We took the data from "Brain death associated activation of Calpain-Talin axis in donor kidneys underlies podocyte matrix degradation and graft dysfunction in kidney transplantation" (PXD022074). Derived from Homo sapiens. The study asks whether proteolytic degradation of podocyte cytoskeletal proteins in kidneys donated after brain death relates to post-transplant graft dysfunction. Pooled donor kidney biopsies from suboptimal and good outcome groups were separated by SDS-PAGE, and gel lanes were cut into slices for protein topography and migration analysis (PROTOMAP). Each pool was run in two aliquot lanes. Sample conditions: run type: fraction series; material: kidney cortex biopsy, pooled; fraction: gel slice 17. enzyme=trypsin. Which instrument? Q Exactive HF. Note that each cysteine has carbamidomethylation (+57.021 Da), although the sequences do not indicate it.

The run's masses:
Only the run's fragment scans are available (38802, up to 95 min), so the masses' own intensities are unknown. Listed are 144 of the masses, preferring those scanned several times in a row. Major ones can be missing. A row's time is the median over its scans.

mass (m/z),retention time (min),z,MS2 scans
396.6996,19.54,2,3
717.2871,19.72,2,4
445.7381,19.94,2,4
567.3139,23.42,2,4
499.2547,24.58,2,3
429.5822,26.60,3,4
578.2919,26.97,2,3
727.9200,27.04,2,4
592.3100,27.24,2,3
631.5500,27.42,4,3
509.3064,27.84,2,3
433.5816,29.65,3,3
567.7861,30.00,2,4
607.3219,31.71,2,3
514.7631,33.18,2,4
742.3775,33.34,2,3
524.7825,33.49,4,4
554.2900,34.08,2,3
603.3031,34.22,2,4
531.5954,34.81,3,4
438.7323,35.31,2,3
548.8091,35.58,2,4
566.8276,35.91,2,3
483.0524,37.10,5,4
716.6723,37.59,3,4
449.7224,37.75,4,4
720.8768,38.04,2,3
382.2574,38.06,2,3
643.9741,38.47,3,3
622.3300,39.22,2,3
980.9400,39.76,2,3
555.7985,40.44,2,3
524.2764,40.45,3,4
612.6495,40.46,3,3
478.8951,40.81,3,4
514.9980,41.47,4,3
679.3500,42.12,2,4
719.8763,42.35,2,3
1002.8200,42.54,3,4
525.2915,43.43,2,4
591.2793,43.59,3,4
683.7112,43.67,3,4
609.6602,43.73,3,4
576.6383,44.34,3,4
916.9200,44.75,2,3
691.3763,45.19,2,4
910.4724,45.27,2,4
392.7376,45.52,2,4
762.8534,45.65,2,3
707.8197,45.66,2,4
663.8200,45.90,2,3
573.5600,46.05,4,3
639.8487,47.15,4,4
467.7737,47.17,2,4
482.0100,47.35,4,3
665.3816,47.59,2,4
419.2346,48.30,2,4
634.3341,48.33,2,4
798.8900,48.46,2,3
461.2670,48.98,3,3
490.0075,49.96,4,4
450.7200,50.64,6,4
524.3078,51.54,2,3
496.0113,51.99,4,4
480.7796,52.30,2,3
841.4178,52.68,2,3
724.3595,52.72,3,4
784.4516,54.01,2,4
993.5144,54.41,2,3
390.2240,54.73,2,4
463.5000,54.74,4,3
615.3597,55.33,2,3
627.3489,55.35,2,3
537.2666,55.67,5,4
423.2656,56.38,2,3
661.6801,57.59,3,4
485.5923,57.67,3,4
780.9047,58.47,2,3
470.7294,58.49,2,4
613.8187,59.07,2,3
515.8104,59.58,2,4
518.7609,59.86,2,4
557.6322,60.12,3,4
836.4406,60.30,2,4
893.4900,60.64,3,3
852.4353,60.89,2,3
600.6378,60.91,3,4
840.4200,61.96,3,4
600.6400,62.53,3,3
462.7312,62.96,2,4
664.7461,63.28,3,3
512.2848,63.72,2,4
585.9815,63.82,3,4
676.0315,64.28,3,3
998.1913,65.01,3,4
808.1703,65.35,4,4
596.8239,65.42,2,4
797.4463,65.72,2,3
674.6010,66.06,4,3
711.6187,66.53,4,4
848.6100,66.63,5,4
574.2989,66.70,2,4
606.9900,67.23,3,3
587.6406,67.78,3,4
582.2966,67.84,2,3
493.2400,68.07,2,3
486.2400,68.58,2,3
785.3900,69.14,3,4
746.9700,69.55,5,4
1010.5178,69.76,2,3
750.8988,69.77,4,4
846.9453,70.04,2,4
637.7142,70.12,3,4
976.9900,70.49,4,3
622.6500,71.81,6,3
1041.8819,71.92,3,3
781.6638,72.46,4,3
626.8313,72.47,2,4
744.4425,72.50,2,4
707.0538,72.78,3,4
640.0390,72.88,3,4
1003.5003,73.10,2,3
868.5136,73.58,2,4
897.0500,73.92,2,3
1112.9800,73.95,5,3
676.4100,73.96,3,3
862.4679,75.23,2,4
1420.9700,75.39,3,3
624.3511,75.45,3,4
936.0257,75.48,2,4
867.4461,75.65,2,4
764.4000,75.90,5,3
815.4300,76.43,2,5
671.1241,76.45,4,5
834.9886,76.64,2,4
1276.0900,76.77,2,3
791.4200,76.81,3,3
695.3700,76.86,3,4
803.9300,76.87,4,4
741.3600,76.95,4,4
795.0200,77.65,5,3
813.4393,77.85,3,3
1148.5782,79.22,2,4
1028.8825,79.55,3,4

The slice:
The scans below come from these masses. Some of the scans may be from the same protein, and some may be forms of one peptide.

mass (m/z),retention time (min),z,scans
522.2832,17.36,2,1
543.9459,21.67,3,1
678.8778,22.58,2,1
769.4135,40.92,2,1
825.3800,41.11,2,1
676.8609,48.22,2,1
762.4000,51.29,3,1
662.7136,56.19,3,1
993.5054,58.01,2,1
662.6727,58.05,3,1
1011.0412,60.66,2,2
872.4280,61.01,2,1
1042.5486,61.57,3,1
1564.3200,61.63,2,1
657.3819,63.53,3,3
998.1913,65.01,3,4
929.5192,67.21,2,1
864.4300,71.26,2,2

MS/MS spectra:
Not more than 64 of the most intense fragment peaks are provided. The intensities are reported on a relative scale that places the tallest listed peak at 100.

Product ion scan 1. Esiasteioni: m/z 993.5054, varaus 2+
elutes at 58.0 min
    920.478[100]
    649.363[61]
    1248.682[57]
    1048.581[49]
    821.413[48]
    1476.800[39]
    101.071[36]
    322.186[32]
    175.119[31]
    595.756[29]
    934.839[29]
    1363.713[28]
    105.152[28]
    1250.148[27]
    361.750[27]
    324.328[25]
Fragment assignments: y1 +R 175.119 | y2 +F 322.186 | y5 +VVE 649.363 | y7 +GD 821.413 | y8 +V 920.478 | y9 +K 1048.581 | y11 +SL 1248.682 | y12 +D 1363.713 | y13 +L 1476.800 | immonium Q 101.071
Sequence: MSQYLDSLKVGDVVEFR (0.99)
Protein: NADH-cytochrome b5 reductase 1 (CYB5R1, Q9UHQ9)

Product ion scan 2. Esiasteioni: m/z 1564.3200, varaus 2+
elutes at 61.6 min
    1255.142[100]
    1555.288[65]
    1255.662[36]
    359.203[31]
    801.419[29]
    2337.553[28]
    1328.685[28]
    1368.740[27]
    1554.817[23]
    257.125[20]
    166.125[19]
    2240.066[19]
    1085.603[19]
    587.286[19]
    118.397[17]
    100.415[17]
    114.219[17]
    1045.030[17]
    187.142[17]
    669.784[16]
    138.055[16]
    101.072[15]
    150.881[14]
Fragment assignments: y3 +PSR 359.203 | y5 +NN 587.286 | y7 +TL 801.419 | y24^2+ 1255.142 | y25^2+ +F 1328.685 | a2 187.142 | p-NH3^2+ 1555.288 | internal QQ 257.125 | immonium Q 101.072
Sequence: TLQQFPGGSIDLQKEDN[+0.9840]GIGILTLNNPSR isolated at M+1 (0.20); or TLQQFPGGSIDLQ[+0.9840]KEDNGIGILTLNNPSR isolated at M+1 (0.20); or TLQQFPGGSIDLQKEDNGIGILTLNNPSR isolated at M+2 (0.15)
Either deamidation, or the instrument picked a heavier isotope.
Protein: Ethylmalonyl-CoA decarboxylase (ECHDC1, Q9NTX5), if the peptide is right

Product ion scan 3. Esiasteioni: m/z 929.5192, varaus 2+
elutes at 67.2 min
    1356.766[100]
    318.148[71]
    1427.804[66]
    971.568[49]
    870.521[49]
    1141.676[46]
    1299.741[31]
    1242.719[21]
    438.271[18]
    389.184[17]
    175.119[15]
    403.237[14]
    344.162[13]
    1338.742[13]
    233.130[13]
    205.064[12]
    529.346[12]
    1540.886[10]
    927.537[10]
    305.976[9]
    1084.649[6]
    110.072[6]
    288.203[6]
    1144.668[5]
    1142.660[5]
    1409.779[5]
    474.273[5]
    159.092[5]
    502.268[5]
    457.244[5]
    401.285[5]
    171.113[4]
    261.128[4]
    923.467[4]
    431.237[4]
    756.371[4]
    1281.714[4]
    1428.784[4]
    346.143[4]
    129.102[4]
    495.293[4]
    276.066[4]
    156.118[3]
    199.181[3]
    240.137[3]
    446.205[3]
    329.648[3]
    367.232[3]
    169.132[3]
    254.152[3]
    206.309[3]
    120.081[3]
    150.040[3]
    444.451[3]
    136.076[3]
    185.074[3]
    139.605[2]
Fragment assignments: y1 +R 175.119 | y2 +I 288.203 | y3 +L 401.285 | y4 +Q 529.346 | y7 +PML 870.521 | y8 +T 971.568 | y9 +I 1084.649 | y10 +G 1141.676 | y11 +T 1242.719 | y12 +G 1299.741 | y13 +G 1356.766 | y14 +A 1427.804 | y15 +I 1540.886 | b2 +LG 171.113 | b3 +M[+15.9949] 318.148 | b4 +I 431.237 | b5 +A 502.268 | y13-H2O 1338.742 | y14-H2O 1409.779 | b4-CH4SO 367.232 | b5-CH4SO 438.271 | b6-CH4SO 495.293 | b9-H2O 756.371 | a4 403.237 | a5 474.273 | internal GM[+15.9949] 205.064 | internal M[+15.9949]I-CO 233.130 | internal M[+15.9949]I 261.128 | internal GM[+15.9949]IA 389.184
Sequence: LGM[+15.9949]IAGGTGITPMLQLIR (0.99)
Protein: NADH-cytochrome b5 reductase 1 (CYB5R1, Q9UHQ9) (or a close relative)

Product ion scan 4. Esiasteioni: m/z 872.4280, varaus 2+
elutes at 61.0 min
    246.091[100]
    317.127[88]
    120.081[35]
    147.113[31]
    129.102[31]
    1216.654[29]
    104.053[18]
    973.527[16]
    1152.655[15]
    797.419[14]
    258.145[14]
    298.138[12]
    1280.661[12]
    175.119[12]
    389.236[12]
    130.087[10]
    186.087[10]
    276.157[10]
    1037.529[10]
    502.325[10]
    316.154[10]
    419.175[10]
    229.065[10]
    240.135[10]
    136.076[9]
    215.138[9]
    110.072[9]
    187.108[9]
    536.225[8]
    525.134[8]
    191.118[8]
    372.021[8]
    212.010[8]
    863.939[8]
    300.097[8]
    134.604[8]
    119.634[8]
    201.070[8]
Fragment assignments: y1 +K 147.113 | y2 +E 276.157 | y3 +L 389.236 | y4 +L 502.325 | y8 1037.529 | y11 +SGV 1280.661 | b2 +MN 246.091 | b3 +A 317.127 | y1-H2O 129.102 | y1-NH3 130.087 | y2-H2O 258.145 | y11-CH4SO 1216.654 | b2-NH3 229.065 | b3-NH3 300.097 | internal NA 186.087 | internal M[+15.9949]M[+15.9949]LQ 536.225 | immonium M 104.053 | immonium F 120.081
Sequence: MNAFSGVM[+15.9949]M[+15.9949]LQLLEK (0.99)
Protein: Ethylmalonyl-CoA decarboxylase (ECHDC1, Q9NTX5)

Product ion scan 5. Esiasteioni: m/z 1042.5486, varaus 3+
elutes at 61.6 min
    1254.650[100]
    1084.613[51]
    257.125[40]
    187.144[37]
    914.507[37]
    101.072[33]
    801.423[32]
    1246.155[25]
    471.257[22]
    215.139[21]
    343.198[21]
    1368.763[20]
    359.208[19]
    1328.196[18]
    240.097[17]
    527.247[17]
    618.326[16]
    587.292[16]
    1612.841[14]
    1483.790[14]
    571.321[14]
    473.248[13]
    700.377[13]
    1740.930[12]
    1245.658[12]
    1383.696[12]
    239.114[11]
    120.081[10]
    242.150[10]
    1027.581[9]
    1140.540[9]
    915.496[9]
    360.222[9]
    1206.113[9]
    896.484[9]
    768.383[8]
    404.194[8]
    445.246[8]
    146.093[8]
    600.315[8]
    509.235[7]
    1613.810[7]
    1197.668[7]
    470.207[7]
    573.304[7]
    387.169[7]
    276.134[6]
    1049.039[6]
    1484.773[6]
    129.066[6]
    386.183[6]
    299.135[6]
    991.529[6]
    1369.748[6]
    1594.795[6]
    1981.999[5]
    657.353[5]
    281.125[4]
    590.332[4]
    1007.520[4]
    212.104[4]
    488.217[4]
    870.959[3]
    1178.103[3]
Fragment assignments: y3 +PSR 359.208 | y4 +N 473.248 | y5 +N 587.292 | y6 +L 700.377 | y7 +T 801.423 | y8 +L 914.507 | y9 +I 1027.581 | y10 +G 1084.613 | y13 +NGI 1368.763 | y14 +D 1483.790 | y15 +E 1612.841 | y16 +K 1740.930 | y16^2+ 870.959 | y18^2+ +LQ 991.529 | y24^2+ 1254.650 | y25^2+ +F 1328.196 | b2 +TL 215.139 | b3 +Q 343.198 | b4 +Q 471.257 | b5 +F 618.326 | y24-H2O^2+ 1245.658 | y24-NH3^2+ 1246.155 | y26-NH3^2+ 1383.696 | b5-H2O 600.315 | a2 187.144 | a5 590.332 | internal NP 212.104 | internal LQ 242.150 | internal QQ 257.125 | internal QF 276.134 | internal NPS-H2O 281.125 | internal NPS 299.135 | internal QQF 404.194 | internal PGGSID 527.247 | immonium Q 101.072 | immonium F 120.081
Sequence: TLQQFPGGSIDLQKEDNGIGILTLNNPSR (0.99)
Protein: Ethylmalonyl-CoA decarboxylase (ECHDC1, Q9NTX5)

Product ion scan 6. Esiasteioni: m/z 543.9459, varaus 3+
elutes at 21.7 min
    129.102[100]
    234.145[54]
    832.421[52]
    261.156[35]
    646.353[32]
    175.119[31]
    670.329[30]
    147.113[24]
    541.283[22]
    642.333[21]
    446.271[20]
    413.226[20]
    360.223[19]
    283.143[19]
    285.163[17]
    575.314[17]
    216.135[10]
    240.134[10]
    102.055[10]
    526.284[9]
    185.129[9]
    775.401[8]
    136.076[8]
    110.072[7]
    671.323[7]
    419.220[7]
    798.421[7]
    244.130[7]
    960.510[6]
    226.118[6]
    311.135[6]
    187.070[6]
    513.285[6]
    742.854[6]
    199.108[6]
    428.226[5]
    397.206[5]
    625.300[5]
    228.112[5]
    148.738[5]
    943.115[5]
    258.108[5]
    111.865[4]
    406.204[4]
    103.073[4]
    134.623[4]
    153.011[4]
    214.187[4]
Fragment assignments: y1 +R 175.119 | y4 +ALS 446.271 | y5 +E 575.314 | y6 +A 646.353 | y7 +E 775.401 | y8 +G 832.421 | y9 +K 960.510 | b2 +RQ 285.163 | b3 +Q 413.226 | b4 +Q 541.283 | b5 +E 670.329 | b6 +K 798.421 | b7^2+ +G 428.226 | b7-H2O^2+ 419.220 | a4 513.285 | a5 642.333 | internal GEA 258.108 | immonium E 102.055
Sequence: RQQQEKGEAEALSR (0.99)
Protein: Partner of Y14 and mago (PYM1, Q9BRP8)

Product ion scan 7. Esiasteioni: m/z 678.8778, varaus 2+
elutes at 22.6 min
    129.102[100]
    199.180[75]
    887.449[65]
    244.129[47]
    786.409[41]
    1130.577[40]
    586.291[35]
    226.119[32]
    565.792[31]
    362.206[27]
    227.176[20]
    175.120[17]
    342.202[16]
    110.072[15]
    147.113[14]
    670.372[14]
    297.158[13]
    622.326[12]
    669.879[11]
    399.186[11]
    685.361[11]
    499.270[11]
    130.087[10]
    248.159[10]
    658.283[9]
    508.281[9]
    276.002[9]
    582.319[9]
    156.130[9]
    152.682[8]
Fragment assignments: y1 +K 147.113 | y2 +T 248.159 | y3 +N 362.206 | y4 +H 499.270 | y5 +S 586.291 | y6 +V 685.361 | y7 +T 786.409 | y8 +T 887.449 | y9^2+ +K 508.281 | y10 +D 1130.577 | y10^2+ 565.792 | y11^2+ +L 622.326 | b2 +LL 227.176 | b3 +D 342.202 | y1-H2O 129.102 | y1-NH3 130.087 | a2 199.180 | p-H2O^2+ 669.879 | p-NH3^2+ 670.372 | internal DK 244.129 | immonium H 110.072
Sequence: LLDKTTVSHNTK (0.99)
Protein: NADH-cytochrome b5 reductase 1 (CYB5R1, Q9UHQ9)

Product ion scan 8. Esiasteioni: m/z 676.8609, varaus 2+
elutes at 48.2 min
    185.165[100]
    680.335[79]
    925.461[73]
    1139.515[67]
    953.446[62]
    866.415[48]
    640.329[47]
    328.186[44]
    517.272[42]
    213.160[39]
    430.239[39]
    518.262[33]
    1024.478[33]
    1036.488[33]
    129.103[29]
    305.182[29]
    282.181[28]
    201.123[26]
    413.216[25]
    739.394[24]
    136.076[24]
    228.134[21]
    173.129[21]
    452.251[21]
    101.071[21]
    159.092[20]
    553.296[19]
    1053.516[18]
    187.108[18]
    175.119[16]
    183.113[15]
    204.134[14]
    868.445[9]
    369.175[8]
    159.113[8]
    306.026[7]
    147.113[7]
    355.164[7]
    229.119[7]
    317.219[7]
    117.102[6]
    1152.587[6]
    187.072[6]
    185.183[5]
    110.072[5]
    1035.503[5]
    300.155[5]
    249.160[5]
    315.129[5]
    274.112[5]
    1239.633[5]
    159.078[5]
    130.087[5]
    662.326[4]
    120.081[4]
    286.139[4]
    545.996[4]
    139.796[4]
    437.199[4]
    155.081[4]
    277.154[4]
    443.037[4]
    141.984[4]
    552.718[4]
Fragment assignments: y1 +K 147.113 | y2 +G 204.134 | y3 +T 305.182 | y4 +F 452.251 | y5 +T 553.296 | y6 +S 640.329 | y7 +V 739.394 | y8 +E 868.445 | y9 +G 925.461 | y10 +Q 1053.516 | y11 +V 1152.587 | y12 +S 1239.633 | b2 +LS 201.123 | y1-H2O 129.103 | y1-NH3 130.087 | y2-NH3 187.108 | y10-H2O 1035.503 | y10-NH3 1036.488 | y10-H2O^2+ 518.262 | b2-H2O 183.113 | b3-H2O 282.181 | a2 173.129 | internal GEV 286.139 | internal QGE 315.129 | immonium Q 101.071 | immonium F 120.081
Sequence: LSVQGEVSTFTGK (0.90)
Protein: Malectin (MLEC, Q14165)
Further peaks fit a co-eluting peptide: VLDASWYSPGTR (2+), giving y1 175.119 | b2 213.160 | b3 328.186 | y4 430.239 | y5 517.272 | y6 680.335 | y7 866.415 | y8 953.446 | y9 1024.478 | y10 1139.515

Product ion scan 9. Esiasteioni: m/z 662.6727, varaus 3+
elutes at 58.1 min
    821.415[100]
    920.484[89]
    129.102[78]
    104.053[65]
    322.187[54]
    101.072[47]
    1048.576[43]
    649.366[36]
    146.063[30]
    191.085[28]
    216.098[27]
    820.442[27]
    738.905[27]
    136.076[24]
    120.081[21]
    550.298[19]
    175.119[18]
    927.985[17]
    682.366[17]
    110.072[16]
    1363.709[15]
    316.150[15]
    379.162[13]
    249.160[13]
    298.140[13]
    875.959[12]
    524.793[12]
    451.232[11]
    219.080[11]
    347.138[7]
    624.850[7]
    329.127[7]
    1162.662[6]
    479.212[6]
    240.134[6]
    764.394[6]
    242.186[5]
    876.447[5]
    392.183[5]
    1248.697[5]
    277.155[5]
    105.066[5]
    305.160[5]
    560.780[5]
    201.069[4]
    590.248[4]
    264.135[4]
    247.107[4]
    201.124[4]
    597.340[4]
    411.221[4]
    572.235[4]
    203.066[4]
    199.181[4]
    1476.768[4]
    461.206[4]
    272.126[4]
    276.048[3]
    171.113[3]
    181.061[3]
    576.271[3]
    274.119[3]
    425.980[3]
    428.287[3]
The same neutral mass as scan 1, at another charge and at about the same time. Recurring here: that scan's y1, y2, y5, y7, y8, y9, y11 and y12.
Fragment assignments: y1 +R 175.119 | y2 +F 322.187 | y3 +E 451.232 | y4 +V 550.298 | y5 +V 649.366 | y6 +D 764.394 | y7 +G 821.415 | y8 +V 920.484 | y9 +K 1048.576 | y9^2+ 524.793 | y11 +SL 1248.697 | y11^2+ 624.850 | y12 +D 1363.709 | y12^2+ 682.366 | y13^2+ +L 738.905 | y14^2+ +Y 820.442 | y16^2+ +SQ 927.985 | b2 +MS 219.080 | b3 +Q 347.138 | y2-NH3 305.160 | y15-NH3^2+ 875.959 | b2-H2O 201.069 | b3-H2O 329.127 | a2 191.085 | internal SL 201.124 | internal DS 203.066 | internal SQ 216.098 | internal LK 242.186 | internal YL-CO 249.160 | internal VGD 272.126 | internal YL 277.155 | internal LDS-H2O 298.140 | internal LDS 316.150 | internal SQY 379.162 | internal YLD 392.183 | internal SLKV 428.287 | internal YLDS 479.212 | immonium Q 101.072 | immonium M 104.053 | immonium F 120.081 | immonium Y 136.076
Sequence: MSQYLDSLKVGDVVEFR (0.99)
Protein: NADH-cytochrome b5 reductase 1 (CYB5R1, Q9UHQ9)

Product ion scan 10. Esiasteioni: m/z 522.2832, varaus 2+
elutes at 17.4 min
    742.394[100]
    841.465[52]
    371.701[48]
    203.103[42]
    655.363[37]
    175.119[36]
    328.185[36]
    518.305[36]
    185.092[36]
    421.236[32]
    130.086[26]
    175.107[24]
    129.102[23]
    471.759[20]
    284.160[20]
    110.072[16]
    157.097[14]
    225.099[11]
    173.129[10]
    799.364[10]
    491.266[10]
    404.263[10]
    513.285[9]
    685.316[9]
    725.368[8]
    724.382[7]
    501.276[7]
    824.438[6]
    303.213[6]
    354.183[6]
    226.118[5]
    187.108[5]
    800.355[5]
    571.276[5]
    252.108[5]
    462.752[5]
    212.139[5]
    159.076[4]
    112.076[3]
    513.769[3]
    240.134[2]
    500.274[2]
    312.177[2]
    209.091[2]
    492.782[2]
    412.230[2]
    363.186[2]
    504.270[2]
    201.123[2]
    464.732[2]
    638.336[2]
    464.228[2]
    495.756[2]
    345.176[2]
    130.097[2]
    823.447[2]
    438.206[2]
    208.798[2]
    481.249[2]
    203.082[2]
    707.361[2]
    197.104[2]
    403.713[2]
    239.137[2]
Fragment assignments: y1 +R 175.119 | y2 +K 303.213 | y3 +T 404.263 | y4 +N 518.305 | y5 +H 655.363 | y5^2+ 328.185 | y6 +S 742.394 | y6^2+ 371.701 | y7 +V 841.465 | y7^2+ 421.236 | y8^2+ +T 471.759 | b2 +TT 203.103 | y4-NH3 501.276 | y5-NH3 638.336 | y6-H2O 724.382 | y6-NH3 725.368 | y6-NH3^2+ 363.186 | y7-H2O 823.447 | y7-NH3 824.438 | y7-H2O^2+ 412.230 | y8-H2O^2+ 462.752 | b2-H2O 185.092 | b3-H2O 284.160 | a2 175.107 | p-NH3^2+ 513.769 | internal TV-CO 173.129 | internal VS 187.108 | internal SH-CO 197.104 | internal TV 201.123 | internal SH 225.099 | internal HN 252.108 | internal HNTK 481.249 | immonium H 110.072
Sequence: TTVSHNTKR (0.99)
Protein: NADH-cytochrome b5 reductase 1 (CYB5R1, Q9UHQ9)

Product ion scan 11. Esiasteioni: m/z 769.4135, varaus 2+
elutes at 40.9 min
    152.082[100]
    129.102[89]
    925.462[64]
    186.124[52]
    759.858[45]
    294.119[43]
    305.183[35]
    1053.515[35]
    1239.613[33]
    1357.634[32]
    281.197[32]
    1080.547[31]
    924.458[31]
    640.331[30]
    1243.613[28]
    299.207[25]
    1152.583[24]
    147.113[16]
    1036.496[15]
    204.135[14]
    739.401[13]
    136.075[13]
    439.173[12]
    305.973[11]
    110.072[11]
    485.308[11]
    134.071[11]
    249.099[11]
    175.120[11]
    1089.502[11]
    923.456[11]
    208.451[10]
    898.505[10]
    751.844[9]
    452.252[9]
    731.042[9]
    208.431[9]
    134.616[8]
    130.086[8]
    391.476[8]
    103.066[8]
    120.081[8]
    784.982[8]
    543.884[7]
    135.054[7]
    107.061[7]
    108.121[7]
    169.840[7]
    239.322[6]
Relative to scan 8, the neutral mass is about 185.11 Da heavier. The peaks in common include scan 8's y3, y4, y6, y7, y9, y10, y11 and y12.
Fragment assignments: y1 +K 147.113 | y2 +G 204.135 | y3 +T 305.183 | y4 +F 452.252 | y6 +ST 640.331 | y7 +V 739.401 | y9 +GE 925.462 | y10 +Q 1053.515 | y11 +V 1152.583 | y12 +S 1239.613 | b2 +GK 186.124 | b3 +L 299.207 | b5 +SV 485.308 | b9 898.505 | y1-H2O 129.102 | y1-NH3 130.086 | y10-NH3 1036.496 | b3-H2O 281.197 | immonium F 120.081
Sequence: GKLSVQGEVSTFTGK (0.99)
Protein: Malectin (MLEC, Q14165)

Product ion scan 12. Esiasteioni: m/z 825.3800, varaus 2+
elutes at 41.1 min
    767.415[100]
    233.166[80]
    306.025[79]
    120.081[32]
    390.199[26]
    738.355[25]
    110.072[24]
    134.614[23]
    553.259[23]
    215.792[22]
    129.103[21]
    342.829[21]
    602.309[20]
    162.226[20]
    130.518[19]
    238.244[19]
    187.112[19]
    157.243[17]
Fragment assignments: y3 +NEK 390.199 | y4 +Y 553.259 | y6 +NA 738.355 | y1-H2O 129.103 | a2 233.166 | immonium F 120.081
Sequence: IFGTDSQYNAYNEK (0.60)
Protein: Methylsterol monooxygenase 1 (MSMO1, Q15800), if the peptide is right

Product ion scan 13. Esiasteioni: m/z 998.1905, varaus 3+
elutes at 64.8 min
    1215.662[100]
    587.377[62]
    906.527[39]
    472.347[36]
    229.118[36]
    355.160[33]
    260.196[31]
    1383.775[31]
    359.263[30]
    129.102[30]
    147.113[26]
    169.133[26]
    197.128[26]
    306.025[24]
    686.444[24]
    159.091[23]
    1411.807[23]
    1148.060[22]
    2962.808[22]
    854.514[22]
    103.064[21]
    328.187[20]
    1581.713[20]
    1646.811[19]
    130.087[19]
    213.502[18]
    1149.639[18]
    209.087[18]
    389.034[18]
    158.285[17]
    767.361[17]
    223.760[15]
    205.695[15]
Fragment assignments: y1 +K 147.113 | y2 +I 260.196 | y3 +V 359.263 | y4 +L 472.347 | y5 +D 587.377 | y6 +V 686.444 | y8 +GY 906.527 | y20^2+ 1148.060 | b2 +ID 229.118 | b8 854.514 | b11 +PYT 1215.662 | b13 +PV 1411.807 | y1-H2O 129.102 | y1-NH3 130.087 | b4-H2O 355.160 | internal PV-CO 169.133 | internal PV 197.128 | internal VDL 328.187
Sequence: IDGSLVIRPYTPVTSDEDQGYVDLVIK (0.90)
Protein: NADH-cytochrome b5 reductase 1 (CYB5R1, Q9UHQ9)

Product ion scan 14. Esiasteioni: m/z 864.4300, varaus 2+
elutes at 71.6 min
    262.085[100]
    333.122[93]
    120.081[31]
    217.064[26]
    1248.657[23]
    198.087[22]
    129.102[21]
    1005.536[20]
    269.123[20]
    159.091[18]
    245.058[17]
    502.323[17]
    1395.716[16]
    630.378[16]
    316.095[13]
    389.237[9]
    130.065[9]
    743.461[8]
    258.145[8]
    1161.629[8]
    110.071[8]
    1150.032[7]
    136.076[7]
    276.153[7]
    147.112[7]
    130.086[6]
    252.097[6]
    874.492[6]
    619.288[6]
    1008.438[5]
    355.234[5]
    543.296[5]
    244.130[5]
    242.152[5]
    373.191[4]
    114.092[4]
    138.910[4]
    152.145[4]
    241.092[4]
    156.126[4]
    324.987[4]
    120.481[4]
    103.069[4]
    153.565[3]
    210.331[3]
Compared with scan 4, the neutral mass is about 16.00 Da lighter. Recurring here: that scan's y1, y2, y3 and y4.
Fragment assignments: y1 +K 147.112 | y2 +E 276.153 | y3 +L 389.237 | y4 +L 502.323 | y5 +Q 630.378 | y6 +L 743.461 | y7 +M 874.492 | y8 +M 1005.536 | y10 +GV 1161.629 | y11 +S 1248.657 | y12 +F 1395.716 | b2 +M[+15.9949]N 262.085 | b3 +A 333.122 | y1-H2O 129.102 | y1-NH3 130.086 | y2-H2O 258.145 | b2-CH4SO 198.087 | b2-NH3 245.058 | b3-CH4SO 269.123 | b3-NH3 316.095 | internal LQL 355.234 | internal MLQ 373.191 | immonium F 120.081
Sequence: M[+15.9949]NAFSGVMMLQLLEK (0.99)
Protein: Ethylmalonyl-CoA decarboxylase (ECHDC1, Q9NTX5)

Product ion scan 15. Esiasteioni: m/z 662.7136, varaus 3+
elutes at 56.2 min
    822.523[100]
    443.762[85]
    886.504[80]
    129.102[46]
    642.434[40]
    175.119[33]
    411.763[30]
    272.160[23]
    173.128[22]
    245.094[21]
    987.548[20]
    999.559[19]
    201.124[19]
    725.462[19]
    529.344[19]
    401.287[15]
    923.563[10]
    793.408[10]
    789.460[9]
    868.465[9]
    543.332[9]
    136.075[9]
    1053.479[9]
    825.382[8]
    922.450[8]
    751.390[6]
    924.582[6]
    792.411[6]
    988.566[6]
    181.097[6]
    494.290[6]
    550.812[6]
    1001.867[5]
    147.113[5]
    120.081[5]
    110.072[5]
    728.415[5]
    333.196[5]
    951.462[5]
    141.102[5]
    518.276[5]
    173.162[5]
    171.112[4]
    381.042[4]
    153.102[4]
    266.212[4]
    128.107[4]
Relative to scan 3, the neutral mass is about 128.10 Da heavier. Recurring here: scan 3's y1, y3 and y4.
Fragment assignments: y1 +R 175.119 | y3 +LI 401.287 | y4 +Q 529.344 | y5 +L 642.434 | y6 +M[+15.9949] 789.460 | y7 +P 886.504 | y7^2+ 443.762 | y8 +T 987.548 | y8^2+ 494.290 | b5 543.332 | b8 +AGG 728.415 | b11 +TGI 999.559 | b12^2+ +T 550.812 | y6-CH4SO 725.462 | y7-CH4SO 822.523 | y7-CH4SO^2+ 411.763 | y8-CH4SO 923.563 | b3-H2O^2+ 141.102 | b10-H2O 868.465 | internal LG 171.112 | internal PM[+15.9949] 245.094 | internal TGI 272.160
Sequence: KLGMIAGGTGITPM[+15.9949]LQLIR (0.99)
Protein: NADH-cytochrome b5 reductase 1 (CYB5R1, Q9UHQ9)

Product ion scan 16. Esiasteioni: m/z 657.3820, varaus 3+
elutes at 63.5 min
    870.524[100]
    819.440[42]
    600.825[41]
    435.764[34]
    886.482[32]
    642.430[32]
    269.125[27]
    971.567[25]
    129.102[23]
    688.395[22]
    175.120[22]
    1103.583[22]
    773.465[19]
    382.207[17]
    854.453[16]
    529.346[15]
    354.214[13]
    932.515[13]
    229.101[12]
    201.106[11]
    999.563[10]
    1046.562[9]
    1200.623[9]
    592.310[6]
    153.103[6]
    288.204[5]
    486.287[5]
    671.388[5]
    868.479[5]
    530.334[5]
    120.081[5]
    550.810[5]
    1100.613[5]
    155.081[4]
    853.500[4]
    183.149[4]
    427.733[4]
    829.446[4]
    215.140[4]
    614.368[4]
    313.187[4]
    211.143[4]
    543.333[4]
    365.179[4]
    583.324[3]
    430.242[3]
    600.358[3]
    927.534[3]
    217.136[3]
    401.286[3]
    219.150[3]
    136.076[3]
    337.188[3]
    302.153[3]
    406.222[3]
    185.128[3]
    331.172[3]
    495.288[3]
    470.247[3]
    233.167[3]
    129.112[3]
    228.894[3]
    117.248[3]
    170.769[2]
Relative to scan 15, the neutral mass is about 15.99 Da lighter. Shared peaks include that scan's b5, b11, b12^2+, y1, y3, y4 and y5. Moved by the same mass, divided by the ion's charge: that scan's y6 to 773.465, y7 to 870.524, y7^2+ to 435.764, y8 to 971.567, y8^2+ to 486.287.
Fragment assignments: y1 +R 175.120 | y2 +I 288.204 | y3 +L 401.286 | y4 +Q 529.346 | y5 +L 642.430 | y6 +M 773.465 | y7 +P 870.524 | y7^2+ 435.764 | y8 +T 971.567 | y8^2+ 486.287 | b4 430.242 | b5 +I 543.333 | b6 +A 614.368 | b7 +G 671.388 | b9 +GT 829.446 | b10 +G 886.482 | b11 +I 999.563 | b12 +T 1100.613 | b12^2+ 550.810 | y7-NH3 853.500 | b9-H2O^2+ 406.222 | b10-H2O 868.479 | internal IA 185.128 | internal PM-CO 201.106 | internal IT 215.140 | internal PM 229.101 | internal LGM 302.153 | internal PMLQL 583.324 | immonium R 129.112
Sequence: KLGMIAGGTGITPMLQLIR (0.99)
Protein: NADH-cytochrome b5 reductase 1 (CYB5R1, Q9UHQ9)

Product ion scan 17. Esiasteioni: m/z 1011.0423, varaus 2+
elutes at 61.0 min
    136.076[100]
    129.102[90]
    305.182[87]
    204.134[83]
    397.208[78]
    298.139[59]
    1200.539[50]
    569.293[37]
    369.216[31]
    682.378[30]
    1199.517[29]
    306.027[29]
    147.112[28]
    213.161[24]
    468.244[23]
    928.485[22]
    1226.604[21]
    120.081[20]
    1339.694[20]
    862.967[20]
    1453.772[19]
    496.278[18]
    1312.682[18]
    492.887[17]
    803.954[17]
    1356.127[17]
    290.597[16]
Fragment assignments: y1 +K 147.112 | y2 +G 204.134 | y3 +T 305.182 | y4 +Y 468.244 | y5 +T 569.293 | y6 +L 682.378 | b3 +[+26.0157]-VGD 298.139 | b4 +V 397.208 | b5 +V 496.278 | b8 +EFR 928.485 | b12 1226.604 | b13 +L 1339.694 | y1-H2O 129.102 | immonium F 120.081 | immonium Y 136.076
Sequence: [+26.0157]-VGDVVEFRGPSGLLTYTGK (0.90)
Protein: NADH-cytochrome b5 reductase 1 (CYB5R1, Q9UHQ9)

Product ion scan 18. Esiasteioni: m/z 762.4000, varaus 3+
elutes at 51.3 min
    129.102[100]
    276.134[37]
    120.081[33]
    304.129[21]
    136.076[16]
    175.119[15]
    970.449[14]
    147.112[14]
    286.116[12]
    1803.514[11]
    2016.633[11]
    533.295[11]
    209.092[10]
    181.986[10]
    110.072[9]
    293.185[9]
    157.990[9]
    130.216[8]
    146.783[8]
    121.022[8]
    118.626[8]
Fragment assignments: no ion series assigned
Sequence: unidentified

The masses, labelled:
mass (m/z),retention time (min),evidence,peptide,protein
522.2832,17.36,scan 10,TTVSHNTKR,CYB5R1
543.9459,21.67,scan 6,RQQQEKGEAEALSR,PYM1
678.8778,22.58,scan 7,LLDKTTVSHNTK,CYB5R1
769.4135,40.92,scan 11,GKLSVQGEVSTFTGK,MLEC
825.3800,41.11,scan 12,IFGTDSQYNAYNEK (uncertain),"MSMO1, if the peptide is right"
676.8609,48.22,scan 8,LSVQGEVSTFTGK,MLEC
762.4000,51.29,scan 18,unknown,-
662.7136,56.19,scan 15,KLGMIAGGTGITPM[+15.9949]LQLIR,CYB5R1
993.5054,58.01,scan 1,MSQYLDSLKVGDVVEFR,CYB5R1
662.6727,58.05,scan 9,MSQYLDSLKVGDVVEFR,CYB5R1
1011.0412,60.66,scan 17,[+26.0157]-VGDVVEFRGPSGLLTYTGK,CYB5R1
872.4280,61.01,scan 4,MNAFSGVM[+15.9949]M[+15.9949]LQLLEK,ECHDC1
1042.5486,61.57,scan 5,TLQQFPGGSIDLQKEDNGIGILTLNNPSR,ECHDC1
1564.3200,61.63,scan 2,TLQQFPGGSIDLQKEDN[+0.9840]GIGILTLNNPSR isolated at M+1 (only a guess),"ECHDC1, if the peptide is right"
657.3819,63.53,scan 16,KLGMIAGGTGITPMLQLIR,CYB5R1
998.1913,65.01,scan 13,IDGSLVIRPYTPVTSDEDQGYVDLVIK,CYB5R1
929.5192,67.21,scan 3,LGM[+15.9949]IAGGTGITPMLQLIR,CYB5R1 (or a close relative)
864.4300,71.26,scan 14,M[+15.9949]NAFSGVMMLQLLEK,ECHDC1

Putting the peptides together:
- Scans 1, 3, 7, 9, 10, 13, 15, 16 and 17: 7 peptides of NADH-cytochrome b5 reductase 1 (CYB5R1, Q9UHQ9). These scans cover residues 51-63, 89-115, 131-158 and 178-196 of its 305 residues. 1 of the peptides could also come from a close relative.
- Scans 4, 5 and 14: 2 peptides of Ethylmalonyl-CoA decarboxylase (ECHDC1, Q9NTX5). These scans cover residues 46-89 of its 307 residues. Scan 2 may belong here too.
- Scans 8 and 11: 2 peptides of Malectin (MLEC, Q14165). These scans cover residues 176-190 of its 292 residues.